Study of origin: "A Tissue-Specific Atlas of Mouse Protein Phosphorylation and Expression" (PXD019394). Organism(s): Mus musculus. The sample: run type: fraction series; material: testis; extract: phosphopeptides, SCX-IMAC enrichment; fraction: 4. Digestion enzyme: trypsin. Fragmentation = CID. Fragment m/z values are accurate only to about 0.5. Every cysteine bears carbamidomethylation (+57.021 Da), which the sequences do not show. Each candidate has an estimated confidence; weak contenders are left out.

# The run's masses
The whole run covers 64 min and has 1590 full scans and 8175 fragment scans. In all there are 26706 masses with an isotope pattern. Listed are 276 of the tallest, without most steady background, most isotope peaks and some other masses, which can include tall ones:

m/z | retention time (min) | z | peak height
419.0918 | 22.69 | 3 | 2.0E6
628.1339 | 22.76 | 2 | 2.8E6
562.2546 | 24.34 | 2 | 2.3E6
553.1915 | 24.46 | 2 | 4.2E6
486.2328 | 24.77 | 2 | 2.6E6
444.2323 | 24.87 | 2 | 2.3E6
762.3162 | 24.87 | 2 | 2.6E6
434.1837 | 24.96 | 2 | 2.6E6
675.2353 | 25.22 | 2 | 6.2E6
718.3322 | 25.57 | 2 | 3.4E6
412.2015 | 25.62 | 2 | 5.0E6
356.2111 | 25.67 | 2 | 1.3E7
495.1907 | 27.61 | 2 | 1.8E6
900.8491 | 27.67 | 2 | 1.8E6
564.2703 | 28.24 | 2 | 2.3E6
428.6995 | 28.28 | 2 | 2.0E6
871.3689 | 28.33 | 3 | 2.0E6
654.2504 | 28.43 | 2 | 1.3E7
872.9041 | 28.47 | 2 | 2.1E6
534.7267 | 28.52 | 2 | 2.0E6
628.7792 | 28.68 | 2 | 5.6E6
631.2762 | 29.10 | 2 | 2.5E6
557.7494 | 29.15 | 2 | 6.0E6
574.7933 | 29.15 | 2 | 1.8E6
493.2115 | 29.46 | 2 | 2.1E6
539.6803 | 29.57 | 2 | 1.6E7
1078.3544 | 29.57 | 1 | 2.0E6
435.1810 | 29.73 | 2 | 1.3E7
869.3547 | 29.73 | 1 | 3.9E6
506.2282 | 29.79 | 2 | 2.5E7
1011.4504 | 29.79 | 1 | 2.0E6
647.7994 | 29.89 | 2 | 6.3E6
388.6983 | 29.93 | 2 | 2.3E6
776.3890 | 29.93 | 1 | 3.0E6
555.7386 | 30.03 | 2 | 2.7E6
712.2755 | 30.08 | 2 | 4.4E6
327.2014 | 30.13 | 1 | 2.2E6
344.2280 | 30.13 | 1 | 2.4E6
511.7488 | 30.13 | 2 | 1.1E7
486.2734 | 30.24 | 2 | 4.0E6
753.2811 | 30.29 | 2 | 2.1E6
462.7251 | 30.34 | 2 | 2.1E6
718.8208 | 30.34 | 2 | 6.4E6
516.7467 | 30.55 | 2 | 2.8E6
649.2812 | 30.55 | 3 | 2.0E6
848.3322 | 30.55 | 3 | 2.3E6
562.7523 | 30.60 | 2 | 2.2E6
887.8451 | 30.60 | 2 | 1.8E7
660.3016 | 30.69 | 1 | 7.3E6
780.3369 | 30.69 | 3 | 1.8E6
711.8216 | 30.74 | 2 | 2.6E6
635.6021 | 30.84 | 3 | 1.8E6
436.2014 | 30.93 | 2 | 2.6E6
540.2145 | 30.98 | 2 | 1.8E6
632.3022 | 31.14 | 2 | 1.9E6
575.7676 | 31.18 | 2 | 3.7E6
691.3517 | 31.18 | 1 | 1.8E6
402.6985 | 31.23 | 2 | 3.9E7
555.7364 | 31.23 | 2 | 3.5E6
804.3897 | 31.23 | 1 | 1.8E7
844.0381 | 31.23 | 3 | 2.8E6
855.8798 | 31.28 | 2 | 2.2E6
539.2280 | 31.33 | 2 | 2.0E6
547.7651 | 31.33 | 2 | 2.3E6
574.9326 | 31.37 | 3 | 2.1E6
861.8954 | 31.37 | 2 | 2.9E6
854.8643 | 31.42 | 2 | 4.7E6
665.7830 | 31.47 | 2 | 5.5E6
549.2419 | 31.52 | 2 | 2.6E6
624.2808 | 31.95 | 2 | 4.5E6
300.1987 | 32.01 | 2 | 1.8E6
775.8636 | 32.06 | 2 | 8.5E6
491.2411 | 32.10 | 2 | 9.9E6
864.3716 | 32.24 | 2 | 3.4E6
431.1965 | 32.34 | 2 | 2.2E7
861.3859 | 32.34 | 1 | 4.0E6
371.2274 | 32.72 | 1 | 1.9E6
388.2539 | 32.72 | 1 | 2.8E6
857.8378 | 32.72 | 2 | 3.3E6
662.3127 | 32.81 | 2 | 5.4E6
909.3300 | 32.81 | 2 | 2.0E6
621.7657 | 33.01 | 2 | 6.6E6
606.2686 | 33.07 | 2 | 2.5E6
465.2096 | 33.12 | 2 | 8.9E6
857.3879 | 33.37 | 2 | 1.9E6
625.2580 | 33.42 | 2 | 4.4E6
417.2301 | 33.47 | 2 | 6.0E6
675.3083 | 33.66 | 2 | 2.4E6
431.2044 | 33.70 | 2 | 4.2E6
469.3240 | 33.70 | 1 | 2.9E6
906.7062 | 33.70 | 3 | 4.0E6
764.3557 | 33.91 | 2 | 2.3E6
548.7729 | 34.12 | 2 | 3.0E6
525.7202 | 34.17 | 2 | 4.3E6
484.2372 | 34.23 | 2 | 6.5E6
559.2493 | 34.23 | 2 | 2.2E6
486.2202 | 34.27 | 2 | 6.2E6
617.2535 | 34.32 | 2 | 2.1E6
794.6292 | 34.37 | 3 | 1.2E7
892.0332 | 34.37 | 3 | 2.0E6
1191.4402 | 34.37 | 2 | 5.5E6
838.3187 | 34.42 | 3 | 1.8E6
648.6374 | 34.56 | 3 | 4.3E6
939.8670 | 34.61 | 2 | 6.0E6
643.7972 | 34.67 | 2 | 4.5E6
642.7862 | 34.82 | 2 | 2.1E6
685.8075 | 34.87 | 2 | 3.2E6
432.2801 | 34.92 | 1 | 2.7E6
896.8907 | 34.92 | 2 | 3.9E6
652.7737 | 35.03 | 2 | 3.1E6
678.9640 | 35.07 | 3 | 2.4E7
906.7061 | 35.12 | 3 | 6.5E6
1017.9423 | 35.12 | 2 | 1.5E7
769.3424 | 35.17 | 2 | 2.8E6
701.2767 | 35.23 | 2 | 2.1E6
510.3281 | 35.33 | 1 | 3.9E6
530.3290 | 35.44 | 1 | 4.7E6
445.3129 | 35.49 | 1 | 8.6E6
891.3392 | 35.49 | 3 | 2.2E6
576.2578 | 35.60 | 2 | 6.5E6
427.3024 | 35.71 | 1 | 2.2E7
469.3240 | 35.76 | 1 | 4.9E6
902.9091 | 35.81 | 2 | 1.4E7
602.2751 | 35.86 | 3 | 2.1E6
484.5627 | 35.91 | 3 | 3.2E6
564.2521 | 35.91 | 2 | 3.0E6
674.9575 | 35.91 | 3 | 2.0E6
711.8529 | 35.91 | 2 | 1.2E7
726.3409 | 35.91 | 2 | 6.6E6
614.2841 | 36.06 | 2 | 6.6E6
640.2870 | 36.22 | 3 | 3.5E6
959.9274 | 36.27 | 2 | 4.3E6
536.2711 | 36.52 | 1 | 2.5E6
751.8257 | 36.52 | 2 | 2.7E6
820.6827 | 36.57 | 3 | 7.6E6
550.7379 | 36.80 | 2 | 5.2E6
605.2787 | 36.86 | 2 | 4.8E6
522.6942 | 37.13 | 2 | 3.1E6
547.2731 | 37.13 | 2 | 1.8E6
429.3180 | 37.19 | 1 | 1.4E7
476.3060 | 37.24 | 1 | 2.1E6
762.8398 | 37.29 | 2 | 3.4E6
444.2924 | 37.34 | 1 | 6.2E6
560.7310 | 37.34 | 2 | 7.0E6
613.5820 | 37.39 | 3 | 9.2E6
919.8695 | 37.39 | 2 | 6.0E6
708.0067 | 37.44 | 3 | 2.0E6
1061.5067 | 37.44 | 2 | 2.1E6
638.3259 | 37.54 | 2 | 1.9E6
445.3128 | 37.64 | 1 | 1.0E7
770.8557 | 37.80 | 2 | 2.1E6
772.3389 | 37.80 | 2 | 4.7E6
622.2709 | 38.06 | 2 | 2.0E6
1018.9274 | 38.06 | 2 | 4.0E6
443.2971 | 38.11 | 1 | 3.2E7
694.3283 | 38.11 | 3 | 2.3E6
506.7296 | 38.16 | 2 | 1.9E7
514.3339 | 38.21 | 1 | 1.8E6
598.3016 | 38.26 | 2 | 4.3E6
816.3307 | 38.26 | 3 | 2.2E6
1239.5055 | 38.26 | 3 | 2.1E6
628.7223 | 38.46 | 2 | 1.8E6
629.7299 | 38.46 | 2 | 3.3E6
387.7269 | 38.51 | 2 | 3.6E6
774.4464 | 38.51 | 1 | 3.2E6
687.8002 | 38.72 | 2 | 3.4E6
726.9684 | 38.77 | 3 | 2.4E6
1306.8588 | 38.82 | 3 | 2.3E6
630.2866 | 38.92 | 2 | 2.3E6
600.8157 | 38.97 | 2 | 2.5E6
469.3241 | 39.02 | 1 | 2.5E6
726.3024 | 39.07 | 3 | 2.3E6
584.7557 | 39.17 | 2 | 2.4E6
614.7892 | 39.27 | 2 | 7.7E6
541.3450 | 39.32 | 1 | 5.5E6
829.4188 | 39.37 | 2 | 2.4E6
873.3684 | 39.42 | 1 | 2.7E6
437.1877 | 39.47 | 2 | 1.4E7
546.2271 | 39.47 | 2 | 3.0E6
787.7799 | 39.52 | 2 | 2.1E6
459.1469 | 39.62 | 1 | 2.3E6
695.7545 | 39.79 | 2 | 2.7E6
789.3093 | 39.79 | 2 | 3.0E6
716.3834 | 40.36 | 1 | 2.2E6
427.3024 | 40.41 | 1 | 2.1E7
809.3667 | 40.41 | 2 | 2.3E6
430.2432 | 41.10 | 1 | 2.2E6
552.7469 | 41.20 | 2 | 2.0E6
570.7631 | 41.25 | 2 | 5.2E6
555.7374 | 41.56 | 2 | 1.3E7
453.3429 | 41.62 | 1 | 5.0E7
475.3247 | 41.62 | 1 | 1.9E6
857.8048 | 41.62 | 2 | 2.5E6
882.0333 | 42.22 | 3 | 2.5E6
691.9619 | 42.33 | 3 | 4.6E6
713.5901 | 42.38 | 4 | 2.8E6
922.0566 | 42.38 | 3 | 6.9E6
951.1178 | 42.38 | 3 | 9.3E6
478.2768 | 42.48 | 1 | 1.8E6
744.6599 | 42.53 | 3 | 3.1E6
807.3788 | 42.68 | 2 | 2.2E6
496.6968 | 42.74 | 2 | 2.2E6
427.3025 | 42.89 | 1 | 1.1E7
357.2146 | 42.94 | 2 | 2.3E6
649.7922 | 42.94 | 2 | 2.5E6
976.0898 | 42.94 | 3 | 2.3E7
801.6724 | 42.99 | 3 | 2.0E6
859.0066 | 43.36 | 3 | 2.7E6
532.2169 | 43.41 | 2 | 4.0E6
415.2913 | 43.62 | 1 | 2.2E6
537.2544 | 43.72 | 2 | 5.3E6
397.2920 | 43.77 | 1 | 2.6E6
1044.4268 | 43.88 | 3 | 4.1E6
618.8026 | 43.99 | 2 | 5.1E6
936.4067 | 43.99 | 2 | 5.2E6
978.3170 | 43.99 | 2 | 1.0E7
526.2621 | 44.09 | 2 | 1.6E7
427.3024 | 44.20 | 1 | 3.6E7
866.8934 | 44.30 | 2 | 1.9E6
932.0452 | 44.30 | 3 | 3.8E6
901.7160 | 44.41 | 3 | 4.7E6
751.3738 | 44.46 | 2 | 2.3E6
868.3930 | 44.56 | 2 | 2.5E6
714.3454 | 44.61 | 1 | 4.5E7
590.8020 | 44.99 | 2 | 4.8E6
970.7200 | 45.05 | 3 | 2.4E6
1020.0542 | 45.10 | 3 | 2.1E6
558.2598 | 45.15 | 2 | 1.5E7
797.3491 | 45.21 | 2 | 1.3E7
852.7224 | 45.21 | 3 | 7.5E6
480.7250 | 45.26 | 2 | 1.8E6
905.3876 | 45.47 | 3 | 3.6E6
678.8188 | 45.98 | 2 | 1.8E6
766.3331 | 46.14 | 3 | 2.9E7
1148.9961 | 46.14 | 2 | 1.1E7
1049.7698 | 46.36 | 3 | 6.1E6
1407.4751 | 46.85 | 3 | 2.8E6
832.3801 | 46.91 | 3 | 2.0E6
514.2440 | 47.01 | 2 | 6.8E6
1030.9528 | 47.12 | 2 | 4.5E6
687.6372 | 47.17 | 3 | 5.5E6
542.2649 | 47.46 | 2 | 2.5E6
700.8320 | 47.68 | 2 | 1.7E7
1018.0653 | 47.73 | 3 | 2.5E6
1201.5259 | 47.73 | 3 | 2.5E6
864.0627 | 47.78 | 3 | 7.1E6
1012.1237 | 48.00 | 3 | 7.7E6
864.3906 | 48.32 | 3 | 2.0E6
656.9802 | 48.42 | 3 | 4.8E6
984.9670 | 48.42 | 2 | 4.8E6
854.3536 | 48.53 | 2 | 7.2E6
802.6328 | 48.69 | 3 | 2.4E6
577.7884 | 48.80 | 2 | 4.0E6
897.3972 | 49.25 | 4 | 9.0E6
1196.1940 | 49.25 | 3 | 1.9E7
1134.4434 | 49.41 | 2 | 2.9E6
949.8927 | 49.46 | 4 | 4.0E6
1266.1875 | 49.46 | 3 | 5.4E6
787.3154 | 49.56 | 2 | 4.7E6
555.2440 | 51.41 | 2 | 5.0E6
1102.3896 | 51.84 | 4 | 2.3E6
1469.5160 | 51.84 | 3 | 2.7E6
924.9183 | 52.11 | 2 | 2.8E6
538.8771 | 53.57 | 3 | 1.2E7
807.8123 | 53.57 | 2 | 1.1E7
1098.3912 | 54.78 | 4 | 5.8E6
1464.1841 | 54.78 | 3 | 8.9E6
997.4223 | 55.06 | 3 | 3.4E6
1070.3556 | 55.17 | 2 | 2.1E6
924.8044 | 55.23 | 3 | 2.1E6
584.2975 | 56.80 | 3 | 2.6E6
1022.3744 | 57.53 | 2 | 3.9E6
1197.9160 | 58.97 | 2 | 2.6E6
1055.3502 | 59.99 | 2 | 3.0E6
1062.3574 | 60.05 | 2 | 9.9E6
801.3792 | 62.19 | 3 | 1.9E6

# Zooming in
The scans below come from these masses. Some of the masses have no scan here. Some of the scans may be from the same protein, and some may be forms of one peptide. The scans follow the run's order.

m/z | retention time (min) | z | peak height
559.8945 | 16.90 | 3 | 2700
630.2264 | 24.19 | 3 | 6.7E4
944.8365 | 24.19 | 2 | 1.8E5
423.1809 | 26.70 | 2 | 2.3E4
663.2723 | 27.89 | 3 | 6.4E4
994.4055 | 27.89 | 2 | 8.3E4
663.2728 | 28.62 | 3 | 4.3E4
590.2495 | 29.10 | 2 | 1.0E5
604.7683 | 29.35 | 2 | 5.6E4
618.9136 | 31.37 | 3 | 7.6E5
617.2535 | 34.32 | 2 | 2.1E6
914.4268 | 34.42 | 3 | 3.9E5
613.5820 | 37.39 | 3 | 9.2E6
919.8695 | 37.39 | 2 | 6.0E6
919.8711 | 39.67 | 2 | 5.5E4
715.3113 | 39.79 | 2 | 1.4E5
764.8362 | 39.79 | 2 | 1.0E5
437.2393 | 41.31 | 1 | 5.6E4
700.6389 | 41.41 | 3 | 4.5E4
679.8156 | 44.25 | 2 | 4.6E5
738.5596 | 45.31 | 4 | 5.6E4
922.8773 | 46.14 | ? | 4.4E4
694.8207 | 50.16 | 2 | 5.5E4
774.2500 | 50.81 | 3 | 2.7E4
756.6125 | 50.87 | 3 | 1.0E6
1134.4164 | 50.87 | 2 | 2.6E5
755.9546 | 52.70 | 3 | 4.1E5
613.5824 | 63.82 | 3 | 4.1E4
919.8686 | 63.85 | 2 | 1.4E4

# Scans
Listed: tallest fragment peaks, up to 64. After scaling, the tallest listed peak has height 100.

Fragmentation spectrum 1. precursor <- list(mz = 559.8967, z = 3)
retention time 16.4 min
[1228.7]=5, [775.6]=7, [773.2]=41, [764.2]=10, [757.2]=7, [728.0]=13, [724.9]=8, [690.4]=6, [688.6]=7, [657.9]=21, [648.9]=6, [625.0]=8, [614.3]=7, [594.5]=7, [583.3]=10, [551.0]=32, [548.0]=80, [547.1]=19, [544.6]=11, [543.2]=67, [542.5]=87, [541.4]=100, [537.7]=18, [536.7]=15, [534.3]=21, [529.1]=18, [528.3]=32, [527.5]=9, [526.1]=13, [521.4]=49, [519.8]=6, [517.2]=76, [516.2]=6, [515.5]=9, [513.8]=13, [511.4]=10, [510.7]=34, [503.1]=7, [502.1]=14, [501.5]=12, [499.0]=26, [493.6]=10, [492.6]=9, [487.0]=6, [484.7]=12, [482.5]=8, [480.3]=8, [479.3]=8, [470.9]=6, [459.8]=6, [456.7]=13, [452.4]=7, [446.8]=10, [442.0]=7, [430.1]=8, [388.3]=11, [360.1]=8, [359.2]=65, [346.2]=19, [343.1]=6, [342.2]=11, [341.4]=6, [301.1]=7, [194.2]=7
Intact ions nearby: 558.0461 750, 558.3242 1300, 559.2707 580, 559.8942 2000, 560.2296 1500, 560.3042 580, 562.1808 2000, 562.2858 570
Proposed sequence: unknown

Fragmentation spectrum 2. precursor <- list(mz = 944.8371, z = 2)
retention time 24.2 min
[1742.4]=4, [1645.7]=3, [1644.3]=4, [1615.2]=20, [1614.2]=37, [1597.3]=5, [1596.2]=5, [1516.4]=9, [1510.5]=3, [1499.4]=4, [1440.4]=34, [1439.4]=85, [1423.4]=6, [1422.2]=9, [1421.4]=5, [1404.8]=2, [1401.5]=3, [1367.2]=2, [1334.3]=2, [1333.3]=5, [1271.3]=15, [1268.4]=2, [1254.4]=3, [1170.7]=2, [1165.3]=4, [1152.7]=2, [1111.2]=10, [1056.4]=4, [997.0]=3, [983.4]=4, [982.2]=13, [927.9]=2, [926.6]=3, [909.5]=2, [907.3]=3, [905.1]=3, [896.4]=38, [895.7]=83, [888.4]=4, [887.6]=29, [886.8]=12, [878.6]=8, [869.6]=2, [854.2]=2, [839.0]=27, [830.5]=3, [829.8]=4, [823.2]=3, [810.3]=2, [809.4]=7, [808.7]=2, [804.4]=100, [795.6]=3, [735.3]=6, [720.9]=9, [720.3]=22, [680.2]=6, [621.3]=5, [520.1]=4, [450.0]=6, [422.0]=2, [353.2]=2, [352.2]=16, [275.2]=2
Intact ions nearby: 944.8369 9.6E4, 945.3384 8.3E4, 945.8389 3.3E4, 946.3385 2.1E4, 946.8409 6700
Proposed sequence: GGS[+79.9663]PAPACESCNCADQK, probability 99%
Peaks accounted for: 275.2 -> y_2 | 621.3 -> y_5 | 735.3 -> y_6 | 982.2 -> y_8 | 1111.2 -> y_9 | 1271.3 -> y_10 | 1439.4 -> y_12 | 720.3 -> y_12++ | 1510.5 -> y_13 | 804.4 -> y_14++ | 887.6 -> y_15++ | 450.0 -> b_5 | 1268.4 -> b_12 | 1499.4 -> b_14 | 1614.2 -> b_15 | 1742.4 -> b_16 | 1254.4 -> y_10-NH3 | 1421.4 -> y_12-H2O | 1422.2 -> y_12-NH3 | 839.0 -> y_15-H3PO4++ | 352.2 -> b_5-H3PO4 | 520.1 -> b_7-H3PO4 | 680.2 -> b_8-H3PO4 | 809.4 -> b_9-H3PO4 | 1056.4 -> b_11-H3PO4 | 1401.5 -> b_14-H3PO4 | 1516.4 -> b_15-H3PO4 | 1596.2 -> b_15-H2O | 1597.3 -> b_15-NH3 | 1644.3 -> b_16-H3PO4 | 422.0 -> a_5 | 895.7 -> p-H3PO4++ | 353.2 -> b_5-H3PO4 13C | 810.3 -> b_9-H3PO4 13C | 983.4 -> y_8 13C | 1440.4 -> y_12 13C | 1615.2 -> b_15 13C

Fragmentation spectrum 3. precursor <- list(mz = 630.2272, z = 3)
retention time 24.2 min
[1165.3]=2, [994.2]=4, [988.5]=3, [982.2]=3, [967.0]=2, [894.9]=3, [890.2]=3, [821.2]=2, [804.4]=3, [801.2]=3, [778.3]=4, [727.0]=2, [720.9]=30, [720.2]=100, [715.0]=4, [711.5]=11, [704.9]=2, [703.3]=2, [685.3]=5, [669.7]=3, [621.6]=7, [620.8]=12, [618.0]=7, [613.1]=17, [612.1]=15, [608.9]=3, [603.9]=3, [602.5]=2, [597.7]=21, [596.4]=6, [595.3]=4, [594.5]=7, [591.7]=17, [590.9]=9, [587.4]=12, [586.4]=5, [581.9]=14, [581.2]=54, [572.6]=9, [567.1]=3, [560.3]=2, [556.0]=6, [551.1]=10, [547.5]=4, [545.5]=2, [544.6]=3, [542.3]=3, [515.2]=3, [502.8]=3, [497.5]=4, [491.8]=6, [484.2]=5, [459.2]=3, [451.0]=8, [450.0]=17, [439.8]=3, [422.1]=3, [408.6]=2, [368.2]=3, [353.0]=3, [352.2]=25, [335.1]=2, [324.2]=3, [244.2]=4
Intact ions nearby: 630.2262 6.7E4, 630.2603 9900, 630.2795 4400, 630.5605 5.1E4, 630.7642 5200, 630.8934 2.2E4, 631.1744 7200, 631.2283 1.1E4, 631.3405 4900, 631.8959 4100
The same neutral mass as scan 2, in a different charge state and at about the same time. Shared peaks include scan 2's b_5, y_8, y_12++ and y_14++.
Proposed sequence: GGS[+79.9663]PAPACESCNCADQK, probability 99%
Peaks accounted for: 982.2 -> y_8 | 491.8 -> y_8++ | 720.2 -> y_12++ | 804.4 -> y_14++ | 450.0 -> b_5 | 618.0 -> b_7 | 778.3 -> b_8 | 994.2 -> b_10 | 352.2 -> b_5-H3PO4 | 711.5 -> y_12-H2O++ or y_12-NH3++ | 597.7 -> p-H3PO4+++ | 353.0 -> b_5-H3PO4 13C

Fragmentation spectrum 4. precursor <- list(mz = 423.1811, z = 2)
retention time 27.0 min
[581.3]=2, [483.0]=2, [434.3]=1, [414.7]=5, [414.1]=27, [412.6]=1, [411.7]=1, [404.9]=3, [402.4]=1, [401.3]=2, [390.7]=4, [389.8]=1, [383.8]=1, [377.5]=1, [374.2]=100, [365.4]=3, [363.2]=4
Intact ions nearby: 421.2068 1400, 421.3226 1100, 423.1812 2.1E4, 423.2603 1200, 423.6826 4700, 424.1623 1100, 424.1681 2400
Proposed sequence: S[+79.9663]PFASTR, probability 90%
Peaks accounted for: 363.2 -> y_3 | 374.2 -> p-H3PO4++ | 414.1 -> p-H2O++

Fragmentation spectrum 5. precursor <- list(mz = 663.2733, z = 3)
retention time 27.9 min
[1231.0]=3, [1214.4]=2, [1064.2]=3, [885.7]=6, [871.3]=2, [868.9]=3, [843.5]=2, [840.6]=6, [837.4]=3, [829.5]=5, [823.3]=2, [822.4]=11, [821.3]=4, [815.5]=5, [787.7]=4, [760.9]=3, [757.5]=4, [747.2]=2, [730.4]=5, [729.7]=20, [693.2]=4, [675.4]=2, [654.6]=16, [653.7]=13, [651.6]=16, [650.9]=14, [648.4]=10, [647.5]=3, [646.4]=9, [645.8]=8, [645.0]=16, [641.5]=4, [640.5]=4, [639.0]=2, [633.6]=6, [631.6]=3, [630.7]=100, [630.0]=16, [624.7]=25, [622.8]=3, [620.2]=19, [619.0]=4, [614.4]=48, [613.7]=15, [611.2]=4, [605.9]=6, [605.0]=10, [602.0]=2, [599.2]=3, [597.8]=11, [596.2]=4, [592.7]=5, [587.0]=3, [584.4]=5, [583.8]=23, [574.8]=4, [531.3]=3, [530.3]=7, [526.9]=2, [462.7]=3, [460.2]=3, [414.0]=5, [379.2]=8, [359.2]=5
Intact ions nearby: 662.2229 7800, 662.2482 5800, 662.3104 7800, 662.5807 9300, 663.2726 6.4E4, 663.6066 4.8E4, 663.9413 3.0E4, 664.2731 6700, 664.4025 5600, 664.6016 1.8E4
Proposed sequence: AASDGQYENQS[+79.9663]PEATSPR, probability 99%
Peaks accounted for: 359.2 -> y_3 | 757.5 -> y_7 | 526.9 -> y_9++ | 583.8 -> y_10++ | 648.4 -> y_11++ | 530.3 -> b_6 | 693.2 -> b_7 | 815.5 -> b_15++ | 729.7 -> y_12++ or b_13++ | 822.4 -> b_8 or y_14++ | 630.7 -> p-H3PO4+++

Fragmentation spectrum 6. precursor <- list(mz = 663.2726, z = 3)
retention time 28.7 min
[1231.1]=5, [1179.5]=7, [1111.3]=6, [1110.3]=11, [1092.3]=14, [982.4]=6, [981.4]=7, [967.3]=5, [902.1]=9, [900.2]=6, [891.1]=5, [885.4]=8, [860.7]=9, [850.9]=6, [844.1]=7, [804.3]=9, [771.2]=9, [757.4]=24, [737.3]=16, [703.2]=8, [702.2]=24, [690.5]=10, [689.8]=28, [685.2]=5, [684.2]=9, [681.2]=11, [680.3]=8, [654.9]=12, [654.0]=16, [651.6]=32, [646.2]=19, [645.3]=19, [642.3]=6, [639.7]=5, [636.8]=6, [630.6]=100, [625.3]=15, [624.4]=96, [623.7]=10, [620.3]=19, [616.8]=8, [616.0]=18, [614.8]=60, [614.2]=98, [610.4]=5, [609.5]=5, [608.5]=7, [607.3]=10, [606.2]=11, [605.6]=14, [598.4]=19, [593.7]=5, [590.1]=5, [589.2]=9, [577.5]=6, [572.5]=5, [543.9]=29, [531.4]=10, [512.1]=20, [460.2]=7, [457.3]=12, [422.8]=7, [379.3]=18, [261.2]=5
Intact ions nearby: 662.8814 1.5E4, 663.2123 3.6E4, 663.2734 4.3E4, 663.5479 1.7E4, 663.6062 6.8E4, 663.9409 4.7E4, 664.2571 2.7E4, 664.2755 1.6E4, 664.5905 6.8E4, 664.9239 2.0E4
Proposed sequence: AAS[+79.9663]DGQYENQSPEATSPR, probability 90%
Peaks accounted for: 460.2 -> y_4 | 531.4 -> y_5 | 757.4 -> y_7 | 379.3 -> y_7++ | 422.8 -> y_8++ | 543.9 -> y_10++ | 689.8 -> y_12++ | 902.1 -> b_8 | 642.3 -> y_6-H2O | 512.1 -> b_6-H3PO4 | 804.3 -> b_8-H3PO4 | 680.3 -> b_13-H3PO4++ | 630.6 -> p-H3PO4+++

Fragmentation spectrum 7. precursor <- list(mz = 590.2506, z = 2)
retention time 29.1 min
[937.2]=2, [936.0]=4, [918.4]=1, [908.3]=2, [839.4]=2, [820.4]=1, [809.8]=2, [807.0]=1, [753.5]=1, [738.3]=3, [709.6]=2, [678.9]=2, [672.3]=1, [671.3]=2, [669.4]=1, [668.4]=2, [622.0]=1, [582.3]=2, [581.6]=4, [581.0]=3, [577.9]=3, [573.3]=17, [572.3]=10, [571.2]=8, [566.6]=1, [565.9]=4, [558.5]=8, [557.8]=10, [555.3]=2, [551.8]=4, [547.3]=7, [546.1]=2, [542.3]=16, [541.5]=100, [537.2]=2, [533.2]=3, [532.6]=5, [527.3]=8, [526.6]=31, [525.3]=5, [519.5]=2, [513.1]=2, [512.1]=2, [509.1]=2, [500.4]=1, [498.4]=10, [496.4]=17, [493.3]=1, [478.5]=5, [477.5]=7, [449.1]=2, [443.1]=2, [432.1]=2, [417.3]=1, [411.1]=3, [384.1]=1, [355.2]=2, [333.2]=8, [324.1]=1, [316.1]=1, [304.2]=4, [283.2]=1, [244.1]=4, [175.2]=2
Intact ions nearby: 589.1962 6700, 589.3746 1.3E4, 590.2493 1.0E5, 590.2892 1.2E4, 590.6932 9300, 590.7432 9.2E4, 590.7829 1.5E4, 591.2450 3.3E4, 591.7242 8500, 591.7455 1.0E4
Proposed sequence: [-17.0265]-QDS[+79.9663]DLGKEPK, probability 30%
Peaks accounted for: 244.1 -> y_2 | 557.8 -> y_5 | 671.3 -> y_6 | 509.1 -> b_4 | 411.1 -> b_4-H3PO4 | 581.0 -> b_6-H3PO4 | 541.5 -> p-H3PO4++ | 672.3 -> y_6 13C

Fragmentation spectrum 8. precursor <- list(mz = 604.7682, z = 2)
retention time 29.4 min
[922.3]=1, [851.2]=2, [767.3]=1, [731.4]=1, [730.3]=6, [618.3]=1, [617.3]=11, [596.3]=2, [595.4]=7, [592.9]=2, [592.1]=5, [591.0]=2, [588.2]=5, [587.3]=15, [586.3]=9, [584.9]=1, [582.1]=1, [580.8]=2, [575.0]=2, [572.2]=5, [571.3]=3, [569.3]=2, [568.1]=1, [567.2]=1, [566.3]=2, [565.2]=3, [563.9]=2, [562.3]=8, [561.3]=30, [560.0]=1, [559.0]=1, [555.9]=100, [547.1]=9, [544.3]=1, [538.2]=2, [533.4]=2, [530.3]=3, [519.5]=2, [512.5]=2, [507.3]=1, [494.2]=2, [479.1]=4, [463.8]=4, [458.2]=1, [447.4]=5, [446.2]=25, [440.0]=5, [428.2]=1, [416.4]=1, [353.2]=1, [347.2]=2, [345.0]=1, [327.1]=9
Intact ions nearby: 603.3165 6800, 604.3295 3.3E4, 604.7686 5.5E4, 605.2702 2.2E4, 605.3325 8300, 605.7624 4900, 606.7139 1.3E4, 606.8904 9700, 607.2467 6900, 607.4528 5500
Proposed sequence: DS[+79.9663]PVLSNSGPR, probability 75%
Peaks accounted for: 530.3 -> y_5 | 617.3 -> y_6 | 730.3 -> y_7 | 463.8 -> y_9++ | 547.1 -> y_10++ | 479.1 -> b_4 | 592.1 -> b_5 | 494.2 -> b_5-H3PO4 | 555.9 -> p-H3PO4++ | 592.9 -> b_5 13C | 618.3 -> y_6 13C | 731.4 -> y_7 13C

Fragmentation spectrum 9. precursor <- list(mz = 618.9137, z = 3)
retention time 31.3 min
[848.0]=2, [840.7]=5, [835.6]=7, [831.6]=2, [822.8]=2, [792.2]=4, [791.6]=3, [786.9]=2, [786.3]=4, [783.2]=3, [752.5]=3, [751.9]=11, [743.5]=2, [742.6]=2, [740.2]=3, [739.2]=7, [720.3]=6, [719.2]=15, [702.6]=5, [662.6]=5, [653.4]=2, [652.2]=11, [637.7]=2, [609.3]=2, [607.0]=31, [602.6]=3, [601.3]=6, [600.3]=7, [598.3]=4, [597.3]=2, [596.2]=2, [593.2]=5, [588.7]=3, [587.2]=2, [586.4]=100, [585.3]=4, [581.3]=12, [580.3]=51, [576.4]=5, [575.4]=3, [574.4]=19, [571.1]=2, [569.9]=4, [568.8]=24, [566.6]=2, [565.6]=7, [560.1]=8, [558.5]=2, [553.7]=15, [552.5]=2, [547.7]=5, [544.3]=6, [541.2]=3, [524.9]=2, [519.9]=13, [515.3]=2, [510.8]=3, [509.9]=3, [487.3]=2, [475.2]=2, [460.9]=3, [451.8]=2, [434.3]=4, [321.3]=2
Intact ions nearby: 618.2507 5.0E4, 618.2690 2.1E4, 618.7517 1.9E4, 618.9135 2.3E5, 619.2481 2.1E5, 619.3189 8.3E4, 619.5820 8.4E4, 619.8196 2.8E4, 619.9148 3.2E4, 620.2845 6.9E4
Proposed sequence: GQS[+79.9663]PRIS[+79.9663]ETSAM[+15.9949]CVR, probability 50%; else GQS[+79.9663]PRISET[+79.9663]SAM[+15.9949]CVR, probability 45%
Too few site-determining ions to place the modification firmly.
Peaks accounted for, taking the likeliest candidate: 434.3 -> y_3 | 652.2 -> y_5 | 739.2 -> y_6 | 568.8 -> y_9++ | 751.9 -> y_12++ | 719.2 -> b_6 | 519.9 -> y_9-H3PO4++ | 509.9 -> b_9-H3PO4++ | 553.7 -> b_10-H3PO4++ | 588.7 -> b_11-H3PO4++ | 560.1 -> y_9-NH3++ or y_9-H2O++ | 586.4 -> p-H3PO4+++ | 720.3 -> b_6 13C | 740.2 -> y_6 13C

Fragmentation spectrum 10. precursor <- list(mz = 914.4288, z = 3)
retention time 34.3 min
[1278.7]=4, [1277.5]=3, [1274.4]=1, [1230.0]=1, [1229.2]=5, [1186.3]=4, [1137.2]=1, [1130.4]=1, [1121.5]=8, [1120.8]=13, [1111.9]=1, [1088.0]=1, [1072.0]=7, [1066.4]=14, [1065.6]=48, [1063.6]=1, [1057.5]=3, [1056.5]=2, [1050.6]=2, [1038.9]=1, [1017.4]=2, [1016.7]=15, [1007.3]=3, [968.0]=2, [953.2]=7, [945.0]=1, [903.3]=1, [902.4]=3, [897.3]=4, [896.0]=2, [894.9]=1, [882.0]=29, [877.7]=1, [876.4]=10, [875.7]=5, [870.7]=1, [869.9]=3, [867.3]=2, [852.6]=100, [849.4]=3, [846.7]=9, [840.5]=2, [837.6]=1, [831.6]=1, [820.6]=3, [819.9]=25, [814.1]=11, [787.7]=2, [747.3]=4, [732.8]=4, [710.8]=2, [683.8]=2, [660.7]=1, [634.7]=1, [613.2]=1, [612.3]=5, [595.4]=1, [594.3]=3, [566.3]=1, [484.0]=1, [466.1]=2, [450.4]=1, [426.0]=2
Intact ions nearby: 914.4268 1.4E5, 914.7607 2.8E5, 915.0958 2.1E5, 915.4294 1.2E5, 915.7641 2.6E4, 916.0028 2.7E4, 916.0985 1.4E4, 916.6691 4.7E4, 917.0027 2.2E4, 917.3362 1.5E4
Proposed sequence: VSPSIQPQPQSQPTS[+79.9663]LSRNTSVS[+79.9663]R, probability 20%; else VSPSIQPQPQSQPTS[+79.9663]LSRNTS[+79.9663]VSR, probability 15%; else VSPSIQPQPQSQPTS[+79.9663]LS[+79.9663]RNTSVSR, probability 10%; else VSPSIQPQPQSQPTS[+79.9663]LSRNT[+79.9663]SVSR, probability 5%
Too few site-determining ions to place the modification firmly.
Peaks accounted for, taking the likeliest candidate: 732.8 -> y_12++ | 953.2 -> y_16++ | 1065.6 -> y_18++ | 1186.3 -> y_20++ | 852.6 -> y_22+++ | 1277.5 -> b_12 | 1229.2 -> y_22-H3PO4++ | 846.7 -> y_22-H2O+++ | 466.1 -> b_5-H2O | 594.3 -> b_6-H2O | 1121.5 -> a_11 | 819.9 -> y_22-H3PO4+++ or y_21+++ | 1016.7 -> y_18-H3PO4++ or y_17++ | 1120.8 -> y_19-H2O++ or y_19-NH3++ | 882.0 -> p-H3PO4+++

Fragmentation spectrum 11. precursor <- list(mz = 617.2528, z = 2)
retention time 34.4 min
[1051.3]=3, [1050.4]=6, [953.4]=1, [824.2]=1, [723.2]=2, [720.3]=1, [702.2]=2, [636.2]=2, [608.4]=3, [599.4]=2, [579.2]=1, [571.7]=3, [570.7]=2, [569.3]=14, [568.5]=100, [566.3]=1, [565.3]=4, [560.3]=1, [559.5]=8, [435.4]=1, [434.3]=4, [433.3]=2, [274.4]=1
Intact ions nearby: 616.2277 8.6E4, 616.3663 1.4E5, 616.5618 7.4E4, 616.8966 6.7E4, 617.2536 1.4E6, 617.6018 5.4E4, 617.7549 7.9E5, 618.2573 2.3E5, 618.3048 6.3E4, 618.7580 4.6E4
Proposed sequence: IS[+79.9663]ETSAMCVR, probability 98%
Peaks accounted for: 434.3 -> y_3 | 565.3 -> y_4 | 636.2 -> y_5 | 723.2 -> y_6 | 702.2 -> b_7-H3PO4 | 568.5 -> p-H3PO4++ | 608.4 -> p-H2O++ | 566.3 -> y_4 13C

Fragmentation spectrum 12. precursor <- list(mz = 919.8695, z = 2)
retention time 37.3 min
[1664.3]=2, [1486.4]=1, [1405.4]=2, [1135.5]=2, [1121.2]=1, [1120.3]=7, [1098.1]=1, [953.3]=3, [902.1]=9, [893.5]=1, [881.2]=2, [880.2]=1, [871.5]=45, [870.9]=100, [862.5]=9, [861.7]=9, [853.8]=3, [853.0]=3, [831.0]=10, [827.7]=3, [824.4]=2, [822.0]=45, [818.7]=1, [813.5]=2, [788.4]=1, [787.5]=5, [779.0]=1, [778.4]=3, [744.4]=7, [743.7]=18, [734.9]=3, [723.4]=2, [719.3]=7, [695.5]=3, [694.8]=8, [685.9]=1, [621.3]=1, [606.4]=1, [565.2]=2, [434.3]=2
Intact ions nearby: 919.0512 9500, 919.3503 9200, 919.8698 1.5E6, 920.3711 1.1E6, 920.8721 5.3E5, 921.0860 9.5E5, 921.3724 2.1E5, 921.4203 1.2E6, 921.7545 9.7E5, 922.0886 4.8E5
Proposed sequence: GQS[+79.9663]PRIS[+79.9663]ETSAMCVR, probability 98%
Peaks accounted for: 565.2 -> y_4 | 824.4 -> y_7 | 953.3 -> y_8 | 1120.3 -> y_9 | 695.5 -> y_11++ | 743.7 -> y_12++ | 827.7 -> y_13++ | 719.3 -> b_6 | 1405.4 -> b_12 | 1135.5 -> y_10-H3PO4 | 778.4 -> y_13-H3PO4++ | 621.3 -> b_6-H3PO4 | 870.9 -> p-H3PO4++ | 1121.2 -> y_9 13C

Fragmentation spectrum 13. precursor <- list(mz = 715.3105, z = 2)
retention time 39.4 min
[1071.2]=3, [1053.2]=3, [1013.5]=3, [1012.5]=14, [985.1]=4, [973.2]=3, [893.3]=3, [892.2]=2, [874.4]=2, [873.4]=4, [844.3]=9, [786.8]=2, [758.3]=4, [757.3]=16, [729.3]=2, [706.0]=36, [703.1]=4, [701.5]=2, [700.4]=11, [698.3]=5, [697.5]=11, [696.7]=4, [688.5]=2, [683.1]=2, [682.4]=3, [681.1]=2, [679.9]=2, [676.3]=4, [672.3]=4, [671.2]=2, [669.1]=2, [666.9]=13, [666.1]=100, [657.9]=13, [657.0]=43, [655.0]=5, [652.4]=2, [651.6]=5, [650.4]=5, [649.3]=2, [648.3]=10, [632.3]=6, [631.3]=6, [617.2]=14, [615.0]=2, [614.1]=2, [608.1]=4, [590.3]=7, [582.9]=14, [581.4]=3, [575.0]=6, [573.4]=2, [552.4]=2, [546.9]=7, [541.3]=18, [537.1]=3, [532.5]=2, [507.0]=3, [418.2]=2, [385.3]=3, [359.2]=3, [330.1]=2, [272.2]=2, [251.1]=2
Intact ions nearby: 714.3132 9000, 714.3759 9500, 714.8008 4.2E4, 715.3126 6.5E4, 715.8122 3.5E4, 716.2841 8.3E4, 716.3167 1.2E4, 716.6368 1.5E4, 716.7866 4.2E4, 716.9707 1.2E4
Proposed sequence: SYS[+79.9663]PASGPPFSPR, probability 98%
Peaks accounted for: 272.2 -> y_2 | 359.2 -> y_3 | 700.4 -> y_6 | 757.3 -> y_7 | 844.3 -> y_8 | 1012.5 -> y_10 | 590.3 -> y_11++ | 1071.2 -> b_10 | 682.4 -> y_6-H2O | 541.3 -> y_11-H3PO4++ | 575.0 -> b_6-H3PO4 | 632.3 -> b_7-H3PO4 | 729.3 -> b_8-H3PO4 | 973.2 -> b_10-H3PO4 | 666.1 -> p-H3PO4++ | 706.0 -> p-H2O++ | 701.5 -> y_6 13C | 758.3 -> y_7 13C | 1013.5 -> y_10 13C

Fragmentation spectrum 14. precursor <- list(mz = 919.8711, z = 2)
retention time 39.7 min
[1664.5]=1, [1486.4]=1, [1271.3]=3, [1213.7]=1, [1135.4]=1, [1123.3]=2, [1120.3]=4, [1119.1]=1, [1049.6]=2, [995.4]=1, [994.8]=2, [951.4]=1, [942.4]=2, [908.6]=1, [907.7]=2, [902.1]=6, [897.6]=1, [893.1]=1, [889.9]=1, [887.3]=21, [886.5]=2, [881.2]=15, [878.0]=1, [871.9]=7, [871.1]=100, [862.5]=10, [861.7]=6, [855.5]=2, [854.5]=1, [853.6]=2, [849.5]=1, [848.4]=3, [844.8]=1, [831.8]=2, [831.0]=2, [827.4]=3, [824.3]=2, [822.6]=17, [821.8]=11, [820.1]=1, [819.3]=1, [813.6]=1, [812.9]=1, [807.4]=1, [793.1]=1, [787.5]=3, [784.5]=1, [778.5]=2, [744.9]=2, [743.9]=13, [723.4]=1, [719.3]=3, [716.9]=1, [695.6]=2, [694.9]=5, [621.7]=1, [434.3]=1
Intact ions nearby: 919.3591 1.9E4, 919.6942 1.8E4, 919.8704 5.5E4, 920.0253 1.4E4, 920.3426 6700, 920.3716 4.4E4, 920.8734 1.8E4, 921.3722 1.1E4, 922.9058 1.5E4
Same precursor as scan 12, but 2 min later. The peaks in common include that scan's b_6, y_9, y_11++, y_12++ and y_13++.
Proposed sequence: GQS[+79.9663]PRIS[+79.9663]ETSAMCVR, probability 90%; else GQS[+79.9663]PRISET[+79.9663]SAMCVR, probability 5%
Too few site-determining ions to place the modification firmly.
Peaks accounted for, taking the likeliest candidate: 1120.3 -> y_9 | 695.6 -> y_11++ | 743.9 -> y_12++ | 827.4 -> y_13++ | 719.3 -> b_6 | 886.5 -> b_7 | 778.5 -> y_13-H3PO4++ | 871.1 -> p-H3PO4++

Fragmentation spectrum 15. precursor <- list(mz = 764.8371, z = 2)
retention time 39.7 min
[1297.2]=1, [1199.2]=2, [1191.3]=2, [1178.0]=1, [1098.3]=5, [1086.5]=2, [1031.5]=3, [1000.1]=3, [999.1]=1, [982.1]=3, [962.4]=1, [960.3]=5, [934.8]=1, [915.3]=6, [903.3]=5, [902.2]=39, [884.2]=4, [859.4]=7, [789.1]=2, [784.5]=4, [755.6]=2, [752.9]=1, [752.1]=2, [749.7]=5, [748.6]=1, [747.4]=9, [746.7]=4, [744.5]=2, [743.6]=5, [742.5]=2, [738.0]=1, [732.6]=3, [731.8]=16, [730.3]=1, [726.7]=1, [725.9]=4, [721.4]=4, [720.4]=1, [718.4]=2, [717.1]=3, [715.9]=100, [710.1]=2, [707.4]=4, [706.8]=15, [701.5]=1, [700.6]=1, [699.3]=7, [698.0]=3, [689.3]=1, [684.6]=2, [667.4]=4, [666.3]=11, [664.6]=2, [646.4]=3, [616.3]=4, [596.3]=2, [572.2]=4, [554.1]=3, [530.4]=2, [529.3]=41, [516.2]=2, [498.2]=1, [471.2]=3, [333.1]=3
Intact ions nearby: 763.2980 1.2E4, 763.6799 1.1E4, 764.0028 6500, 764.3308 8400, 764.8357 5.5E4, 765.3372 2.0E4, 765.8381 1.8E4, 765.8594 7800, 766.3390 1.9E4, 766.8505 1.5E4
Proposed sequence: GS[+79.9663]LCATCGLPVTGR, probability 99%
Peaks accounted for: 333.1 -> y_3 | 529.3 -> y_5 | 699.3 -> y_7 | 859.4 -> y_8 | 960.3 -> y_9 | 1031.5 -> y_10 | 596.3 -> y_11++ | 1000.1 -> b_9 | 471.2 -> b_5-H3PO4 | 572.2 -> b_6-H3PO4 | 902.2 -> b_9-H3PO4 | 1098.3 -> b_11-H3PO4 | 715.9 -> p-H3PO4++ | 530.4 -> y_5 13C | 903.3 -> b_9-H3PO4 13C

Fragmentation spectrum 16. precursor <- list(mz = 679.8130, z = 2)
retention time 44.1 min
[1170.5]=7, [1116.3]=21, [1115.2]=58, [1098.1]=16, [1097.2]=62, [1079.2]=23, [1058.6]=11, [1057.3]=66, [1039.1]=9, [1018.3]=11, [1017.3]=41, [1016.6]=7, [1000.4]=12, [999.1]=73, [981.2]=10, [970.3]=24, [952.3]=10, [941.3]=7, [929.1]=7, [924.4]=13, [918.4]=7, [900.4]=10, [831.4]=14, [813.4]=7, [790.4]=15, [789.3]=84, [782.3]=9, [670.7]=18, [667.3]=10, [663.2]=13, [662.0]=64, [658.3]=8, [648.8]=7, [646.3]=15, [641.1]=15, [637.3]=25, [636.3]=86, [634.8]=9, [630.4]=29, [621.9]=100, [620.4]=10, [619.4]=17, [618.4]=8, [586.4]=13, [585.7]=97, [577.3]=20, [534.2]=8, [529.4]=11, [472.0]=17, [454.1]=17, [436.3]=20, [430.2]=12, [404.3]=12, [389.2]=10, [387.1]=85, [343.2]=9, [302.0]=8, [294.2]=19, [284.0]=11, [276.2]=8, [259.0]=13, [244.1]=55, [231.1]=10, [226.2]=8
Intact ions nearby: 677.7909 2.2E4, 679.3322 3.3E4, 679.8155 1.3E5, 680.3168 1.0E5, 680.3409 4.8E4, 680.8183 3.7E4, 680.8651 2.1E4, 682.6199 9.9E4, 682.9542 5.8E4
Proposed sequence: TSLST[+79.9663]PDFSVPK, probability 98%
Peaks accounted for: 244.1 -> y_2 | 343.2 -> y_3 | 430.2 -> y_4 | 577.3 -> y_5 | 789.3 -> y_7 | 970.3 -> y_8 | 1057.3 -> y_9 | 529.4 -> y_9++ | 1170.5 -> y_10 | 585.7 -> y_10++ | 302.0 -> b_3 | 389.2 -> b_4 | 667.3 -> b_6 | 782.3 -> b_7 | 929.1 -> b_8 | 1115.2 -> b_10 | 226.2 -> y_2-H2O | 952.3 -> y_8-H2O | 284.0 -> b_3-H2O | 472.0 -> b_5-H3PO4 | 831.4 -> b_8-H3PO4 | 918.4 -> b_9-H3PO4 | 1017.3 -> b_10-H3PO4 | 670.7 -> p-H2O++ | 790.4 -> y_7 13C | 1018.3 -> b_10-H3PO4 13C | 1116.3 -> b_10 13C

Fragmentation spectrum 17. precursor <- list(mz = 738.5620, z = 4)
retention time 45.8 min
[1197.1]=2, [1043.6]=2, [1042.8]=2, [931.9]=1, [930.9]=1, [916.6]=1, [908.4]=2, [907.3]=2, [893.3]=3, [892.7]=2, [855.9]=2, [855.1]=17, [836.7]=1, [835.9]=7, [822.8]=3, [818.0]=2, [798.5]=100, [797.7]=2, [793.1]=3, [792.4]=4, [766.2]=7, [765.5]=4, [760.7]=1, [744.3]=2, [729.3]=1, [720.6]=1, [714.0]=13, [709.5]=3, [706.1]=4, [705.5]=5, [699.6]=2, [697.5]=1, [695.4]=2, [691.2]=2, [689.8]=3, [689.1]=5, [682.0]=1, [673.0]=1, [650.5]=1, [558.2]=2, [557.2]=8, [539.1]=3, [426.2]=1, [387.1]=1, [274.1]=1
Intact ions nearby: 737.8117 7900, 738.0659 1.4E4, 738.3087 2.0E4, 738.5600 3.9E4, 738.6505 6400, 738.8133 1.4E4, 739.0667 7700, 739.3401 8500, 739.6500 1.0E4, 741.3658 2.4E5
Proposed sequence: no reliable match

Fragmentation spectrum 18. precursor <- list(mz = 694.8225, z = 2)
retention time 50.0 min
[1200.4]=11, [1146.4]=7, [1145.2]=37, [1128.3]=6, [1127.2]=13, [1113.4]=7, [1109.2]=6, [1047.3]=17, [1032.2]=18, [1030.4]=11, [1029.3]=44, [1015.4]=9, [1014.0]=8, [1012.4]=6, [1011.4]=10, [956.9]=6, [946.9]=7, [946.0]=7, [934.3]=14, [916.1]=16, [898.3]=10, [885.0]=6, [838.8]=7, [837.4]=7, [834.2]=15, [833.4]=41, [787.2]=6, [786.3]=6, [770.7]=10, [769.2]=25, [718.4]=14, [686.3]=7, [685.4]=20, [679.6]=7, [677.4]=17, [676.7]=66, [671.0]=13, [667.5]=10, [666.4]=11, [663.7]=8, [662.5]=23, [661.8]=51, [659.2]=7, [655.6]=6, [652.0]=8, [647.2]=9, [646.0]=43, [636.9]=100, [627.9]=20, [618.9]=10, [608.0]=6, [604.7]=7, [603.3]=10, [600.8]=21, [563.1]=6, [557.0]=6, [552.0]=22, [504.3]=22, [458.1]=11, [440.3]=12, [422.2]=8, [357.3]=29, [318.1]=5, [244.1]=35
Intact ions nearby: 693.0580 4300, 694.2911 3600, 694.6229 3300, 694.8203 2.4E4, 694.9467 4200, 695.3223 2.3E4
Proposed sequence: TSSS[+79.9663]LDDVFLPK, probability 75%; else TSS[+79.9663]SLDDVFLPK, probability 25%
Too few site-determining ions to place the modification firmly.
Peaks accounted for, taking the likeliest candidate: 244.1 -> y_2 | 357.3 -> y_3 | 504.3 -> y_4 | 603.3 -> y_5 | 718.4 -> y_6 | 833.4 -> y_7 | 1113.4 -> y_9 | 1200.4 -> y_10 | 600.8 -> y_10++ | 671.0 -> b_6 | 786.3 -> b_7 | 1032.2 -> b_9 | 1145.2 -> b_10 | 1015.4 -> y_9-H3PO4 | 552.0 -> y_10-H3PO4++ | 458.1 -> b_5-H3PO4 | 934.3 -> b_9-H3PO4 | 1047.3 -> b_10-H3PO4 | 646.0 -> p-H3PO4++ | 834.2 -> y_7 13C | 1146.4 -> b_10 13C

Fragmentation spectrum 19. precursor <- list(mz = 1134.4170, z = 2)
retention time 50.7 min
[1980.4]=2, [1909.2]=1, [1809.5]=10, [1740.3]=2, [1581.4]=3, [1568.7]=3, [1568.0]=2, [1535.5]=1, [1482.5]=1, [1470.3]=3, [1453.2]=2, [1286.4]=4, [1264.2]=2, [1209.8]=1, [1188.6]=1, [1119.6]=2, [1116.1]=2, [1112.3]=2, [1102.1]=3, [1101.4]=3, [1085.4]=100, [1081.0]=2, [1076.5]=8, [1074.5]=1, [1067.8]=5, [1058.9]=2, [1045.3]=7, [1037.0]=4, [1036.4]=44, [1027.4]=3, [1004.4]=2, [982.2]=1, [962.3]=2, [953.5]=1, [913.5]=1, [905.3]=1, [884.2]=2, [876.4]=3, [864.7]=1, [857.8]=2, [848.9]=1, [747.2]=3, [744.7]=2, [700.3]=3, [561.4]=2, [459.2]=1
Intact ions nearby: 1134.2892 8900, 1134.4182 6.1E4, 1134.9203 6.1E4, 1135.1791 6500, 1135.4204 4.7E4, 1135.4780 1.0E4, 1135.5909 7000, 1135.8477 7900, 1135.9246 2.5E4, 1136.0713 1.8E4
Proposed sequence: YYEEDS[+79.9663]DS[+79.9663]DKEWMAALR, probability 98%
Peaks accounted for: 747.2 -> y_6 | 876.4 -> y_7 | 1004.4 -> y_8 | 1286.4 -> y_10 | 1568.7 -> y_12 | 700.3 -> b_5 | 1264.2 -> b_9 | 1101.4 -> y_9-H2O | 1470.3 -> y_12-H3PO4 | 884.2 -> b_7-H3PO4 | 1740.3 -> b_13-H3PO4 | 1085.4 -> p-H3PO4++

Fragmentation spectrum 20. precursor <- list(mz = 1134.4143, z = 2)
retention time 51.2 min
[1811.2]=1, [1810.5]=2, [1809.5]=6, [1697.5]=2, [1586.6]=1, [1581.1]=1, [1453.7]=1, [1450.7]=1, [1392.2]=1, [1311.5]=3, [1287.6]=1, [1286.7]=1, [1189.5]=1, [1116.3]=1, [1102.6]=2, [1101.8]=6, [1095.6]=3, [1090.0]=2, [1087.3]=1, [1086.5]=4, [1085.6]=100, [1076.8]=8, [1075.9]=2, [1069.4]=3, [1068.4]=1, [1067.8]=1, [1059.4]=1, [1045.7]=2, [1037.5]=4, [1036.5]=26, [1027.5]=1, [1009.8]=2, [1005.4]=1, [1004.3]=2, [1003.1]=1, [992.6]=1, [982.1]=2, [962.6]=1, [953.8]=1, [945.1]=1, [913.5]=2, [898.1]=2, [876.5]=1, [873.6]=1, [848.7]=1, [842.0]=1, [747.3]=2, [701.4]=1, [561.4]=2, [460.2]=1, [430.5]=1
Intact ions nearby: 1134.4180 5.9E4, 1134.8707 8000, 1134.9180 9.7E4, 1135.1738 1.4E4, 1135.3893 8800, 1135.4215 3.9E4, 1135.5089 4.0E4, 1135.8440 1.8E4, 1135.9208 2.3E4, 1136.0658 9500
Proposed sequence: YYEEDS[+79.9663]DS[+79.9663]DKEWMAALR, probability 50%; else YY[+79.9663]EEDSDS[+79.9663]DKEWMAALR, probability 40%; else Y[+79.9663]YEEDSDS[+79.9663]DKEWMAALR, probability 10%
Too few site-determining ions to place the modification firmly.
Peaks accounted for, taking the likeliest candidate: 1102.6 -> y_9-NH3 | 1085.6 -> p-H3PO4++

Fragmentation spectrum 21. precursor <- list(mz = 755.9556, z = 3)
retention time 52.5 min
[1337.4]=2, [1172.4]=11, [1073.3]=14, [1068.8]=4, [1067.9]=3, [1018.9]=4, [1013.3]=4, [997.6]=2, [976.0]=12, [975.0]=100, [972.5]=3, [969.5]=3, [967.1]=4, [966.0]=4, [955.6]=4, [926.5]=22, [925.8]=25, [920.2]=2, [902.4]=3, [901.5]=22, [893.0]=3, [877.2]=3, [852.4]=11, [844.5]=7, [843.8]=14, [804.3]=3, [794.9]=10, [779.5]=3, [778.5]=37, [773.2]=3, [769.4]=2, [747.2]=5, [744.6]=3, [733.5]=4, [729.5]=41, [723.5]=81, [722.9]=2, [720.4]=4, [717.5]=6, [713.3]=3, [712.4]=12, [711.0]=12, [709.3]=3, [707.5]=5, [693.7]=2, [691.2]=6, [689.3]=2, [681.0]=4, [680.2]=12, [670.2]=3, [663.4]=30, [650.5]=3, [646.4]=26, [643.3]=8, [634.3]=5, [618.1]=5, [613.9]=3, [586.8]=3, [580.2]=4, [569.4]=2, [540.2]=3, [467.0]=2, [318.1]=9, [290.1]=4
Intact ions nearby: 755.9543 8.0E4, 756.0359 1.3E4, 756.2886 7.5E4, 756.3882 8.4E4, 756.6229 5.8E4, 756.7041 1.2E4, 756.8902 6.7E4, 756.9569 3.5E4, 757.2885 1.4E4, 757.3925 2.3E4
Proposed sequence: MWFDMPSENTHVS[+79.9663]GPS[+79.9663]QR, probability 35%; else MWFDMPSENT[+79.9663]HVSGPS[+79.9663]QR, probability 25%; else MWFDMPSENT[+79.9663]HVS[+79.9663]GPSQR, probability 15%; else MWFDMPS[+79.9663]ENTHVSGPS[+79.9663]QR, probability 5%
Too few site-determining ions to place the modification firmly.
Peaks accounted for, taking the likeliest candidate: 778.5 -> y_13++ | 843.8 -> y_14++ | 901.5 -> y_15++ | 975.0 -> y_16++ | 1067.9 -> y_17++ | 712.4 -> y_17+++ | 318.1 -> b_2 | 580.2 -> b_4 | 711.0 -> b_5 | 794.9 -> y_14-H3PO4++ | 852.4 -> y_15-H3PO4++ | 925.8 -> y_16-H3PO4++ | 1018.9 -> y_17-H3PO4++ | 997.6 -> b_17-H3PO4++ | 290.1 -> a_2 | 680.2 -> b_11-NH3++ or b_11-H2O++ | 723.5 -> p-H3PO4+++

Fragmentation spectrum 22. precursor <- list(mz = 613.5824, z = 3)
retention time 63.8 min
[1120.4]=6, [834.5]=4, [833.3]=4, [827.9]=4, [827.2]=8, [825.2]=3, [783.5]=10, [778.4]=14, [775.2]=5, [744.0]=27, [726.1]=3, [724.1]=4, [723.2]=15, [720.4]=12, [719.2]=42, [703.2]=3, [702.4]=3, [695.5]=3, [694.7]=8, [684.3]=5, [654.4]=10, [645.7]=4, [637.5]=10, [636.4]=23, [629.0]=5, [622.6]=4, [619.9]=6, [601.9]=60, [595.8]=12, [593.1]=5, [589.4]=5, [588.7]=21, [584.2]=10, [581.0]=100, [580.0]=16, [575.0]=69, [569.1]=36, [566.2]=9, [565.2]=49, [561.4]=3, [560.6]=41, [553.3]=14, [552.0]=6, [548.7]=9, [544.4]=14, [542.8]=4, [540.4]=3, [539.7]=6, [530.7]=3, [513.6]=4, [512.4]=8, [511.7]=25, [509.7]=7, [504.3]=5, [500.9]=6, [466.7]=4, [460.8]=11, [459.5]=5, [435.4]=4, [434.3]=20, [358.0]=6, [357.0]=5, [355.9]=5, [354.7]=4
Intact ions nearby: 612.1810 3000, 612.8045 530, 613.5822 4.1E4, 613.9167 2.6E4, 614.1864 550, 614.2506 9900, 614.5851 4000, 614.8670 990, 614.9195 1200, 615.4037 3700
Proposed sequence: GQS[+79.9663]PRIS[+79.9663]ETSAMCVR, probability 50%; else GQS[+79.9663]PRISET[+79.9663]SAMCVR, probability 45%
Too few site-determining ions to place the modification firmly.
Peaks accounted for, taking the likeliest candidate: 434.3 -> y_3 | 565.2 -> y_4 | 636.4 -> y_5 | 723.2 -> y_6 | 1120.4 -> y_9 | 560.6 -> y_9++ | 744.0 -> y_12++ | 827.2 -> y_13++ | 719.2 -> b_6 | 601.9 -> b_10++ | 783.5 -> b_13++ | 511.7 -> y_9-H3PO4++ | 778.4 -> y_13-H3PO4++ | 459.5 -> b_8-H3PO4++ | 509.7 -> b_9-H3PO4++ | 553.3 -> b_10-H3PO4++ | 654.4 -> b_12-H3PO4++ | 588.7 -> b_11-H3PO4++ or y_14-H2O+++ | 581.0 -> p-H3PO4+++ | 435.4 -> y_3 13C | 566.2 -> y_4 13C | 637.5 -> y_5 13C | 720.4 -> b_6 13C | 724.1 -> y_6 13C

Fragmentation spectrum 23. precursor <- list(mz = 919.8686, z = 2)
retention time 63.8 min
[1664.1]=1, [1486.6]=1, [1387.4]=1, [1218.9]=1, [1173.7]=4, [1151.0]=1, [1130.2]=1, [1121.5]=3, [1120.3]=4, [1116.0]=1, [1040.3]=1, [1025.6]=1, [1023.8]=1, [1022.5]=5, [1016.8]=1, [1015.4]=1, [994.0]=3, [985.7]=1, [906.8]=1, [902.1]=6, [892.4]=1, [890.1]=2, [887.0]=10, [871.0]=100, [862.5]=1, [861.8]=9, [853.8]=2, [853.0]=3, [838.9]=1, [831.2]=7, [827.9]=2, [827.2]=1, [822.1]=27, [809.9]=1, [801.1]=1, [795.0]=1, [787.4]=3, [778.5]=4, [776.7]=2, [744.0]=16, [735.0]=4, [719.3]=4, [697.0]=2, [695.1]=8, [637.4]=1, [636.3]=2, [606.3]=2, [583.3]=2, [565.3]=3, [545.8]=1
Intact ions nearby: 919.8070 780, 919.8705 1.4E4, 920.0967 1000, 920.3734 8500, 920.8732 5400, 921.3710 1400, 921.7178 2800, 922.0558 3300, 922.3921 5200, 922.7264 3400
The same precursor as scan 12, but 27 min later. The peaks in common include scan 12's b_6, y_4, y_9 and y_12++.
Proposed sequence: GQS[+79.9663]PRIS[+79.9663]ETSAMCVR, probability 65%; else GQS[+79.9663]PRISETS[+79.9663]AMCVR, probability 20%; else GQS[+79.9663]PRISET[+79.9663]SAMCVR, probability 15%
Too few site-determining ions to place the modification firmly.
Peaks accounted for, taking the likeliest candidate: 565.3 -> y_4 | 636.3 -> y_5 | 1120.3 -> y_9 | 744.0 -> y_12++ | 719.3 -> b_6 | 1015.4 -> b_8 | 1022.5 -> y_9-H3PO4 | 778.5 -> y_13-H3PO4++ | 695.1 -> y_12-H3PO4++ or y_11++ | 871.0 -> p-H3PO4++ | 1121.5 -> y_9 13C

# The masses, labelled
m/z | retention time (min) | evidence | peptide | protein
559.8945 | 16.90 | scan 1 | unknown | -
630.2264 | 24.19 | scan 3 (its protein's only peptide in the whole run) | GGS[+79.9663]PAPACESCNCADQK | Dph1 (rests on one peptide)
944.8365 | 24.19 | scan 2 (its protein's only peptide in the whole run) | GGS[+79.9663]PAPACESCNCADQK | Dph1 (rests on one peptide)
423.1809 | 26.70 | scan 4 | S[+79.9663]PFASTR | Pja1
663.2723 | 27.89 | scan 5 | AASDGQYENQS[+79.9663]PEATSPR | Tns1
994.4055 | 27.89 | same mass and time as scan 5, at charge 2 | AASDGQYENQS[+79.9663]PEATSPR | Tns1
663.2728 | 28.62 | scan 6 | AAS[+79.9663]DGQYENQSPEATSPR | Tns1
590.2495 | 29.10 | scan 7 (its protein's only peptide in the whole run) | [-17.0265]-QDS[+79.9663]DLGKEPK (only a guess) | Lmod1, if the peptide is right (rests on one peptide)
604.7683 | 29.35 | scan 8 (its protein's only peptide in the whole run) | DS[+79.9663]PVLSNSGPR (uncertain) | Atp13a1, if the peptide is right (rests on one peptide)
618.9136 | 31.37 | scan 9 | GQS[+79.9663]PRIS[+79.9663]ETSAM[+15.9949]CVR (site uncertain) | Sycp2
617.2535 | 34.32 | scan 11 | IS[+79.9663]ETSAMCVR | Sycp2
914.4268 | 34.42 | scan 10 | VSPSIQPQPQSQPTS[+79.9663]LSRNTSVS[+79.9663]R (only a guess) | Tns1, if the peptide is right
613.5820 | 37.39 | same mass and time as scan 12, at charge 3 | GQS[+79.9663]PRIS[+79.9663]ETSAMCVR | Sycp2
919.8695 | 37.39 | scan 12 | GQS[+79.9663]PRIS[+79.9663]ETSAMCVR | Sycp2
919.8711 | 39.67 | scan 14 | GQS[+79.9663]PRIS[+79.9663]ETSAMCVR (site uncertain) | Sycp2
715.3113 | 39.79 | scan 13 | SYS[+79.9663]PASGPPFSPR | Sycp2
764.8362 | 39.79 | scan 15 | GS[+79.9663]LCATCGLPVTGR | Tgfb1i1
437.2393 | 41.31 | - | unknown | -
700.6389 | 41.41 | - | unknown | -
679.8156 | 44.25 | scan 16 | TSLST[+79.9663]PDFSVPK | Sycp2
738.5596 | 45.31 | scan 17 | unknown | -
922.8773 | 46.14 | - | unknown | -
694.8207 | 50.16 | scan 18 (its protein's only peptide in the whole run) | TSSS[+79.9663]LDDVFLPK (site uncertain) | Fam193a (rests on one peptide)
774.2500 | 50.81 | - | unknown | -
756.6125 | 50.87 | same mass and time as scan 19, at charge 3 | YYEEDS[+79.9663]DS[+79.9663]DKEWMAALR | Pja1
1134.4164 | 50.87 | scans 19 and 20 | YYEEDS[+79.9663]DS[+79.9663]DKEWMAALR | Pja1
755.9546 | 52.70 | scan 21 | MWFDMPSENTHVS[+79.9663]GPS[+79.9663]QR (site uncertain) | Sycp2
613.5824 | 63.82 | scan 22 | GQS[+79.9663]PRIS[+79.9663]ETSAMCVR (site uncertain) | Sycp2
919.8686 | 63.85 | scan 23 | GQS[+79.9663]PRIS[+79.9663]ETSAMCVR (site uncertain) | Sycp2

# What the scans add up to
- Scans 4, 19 and 20: 2 peptides of E3 ubiquitin-protein ligase Praja-1 (Pja1, O55176). These scans cover residues 32-38 and 312-328 of its 578 residues.
- Scans 9, 11, 12, 13, 14, 16, 21, 22 and 23: 5 peptides of Synaptonemal complex protein 2 (Sycp2, Q9CUU3). These scans cover residues 1138-1152, 1154-1166, 1244-1261 and 1309-1320 of its 1500 residues.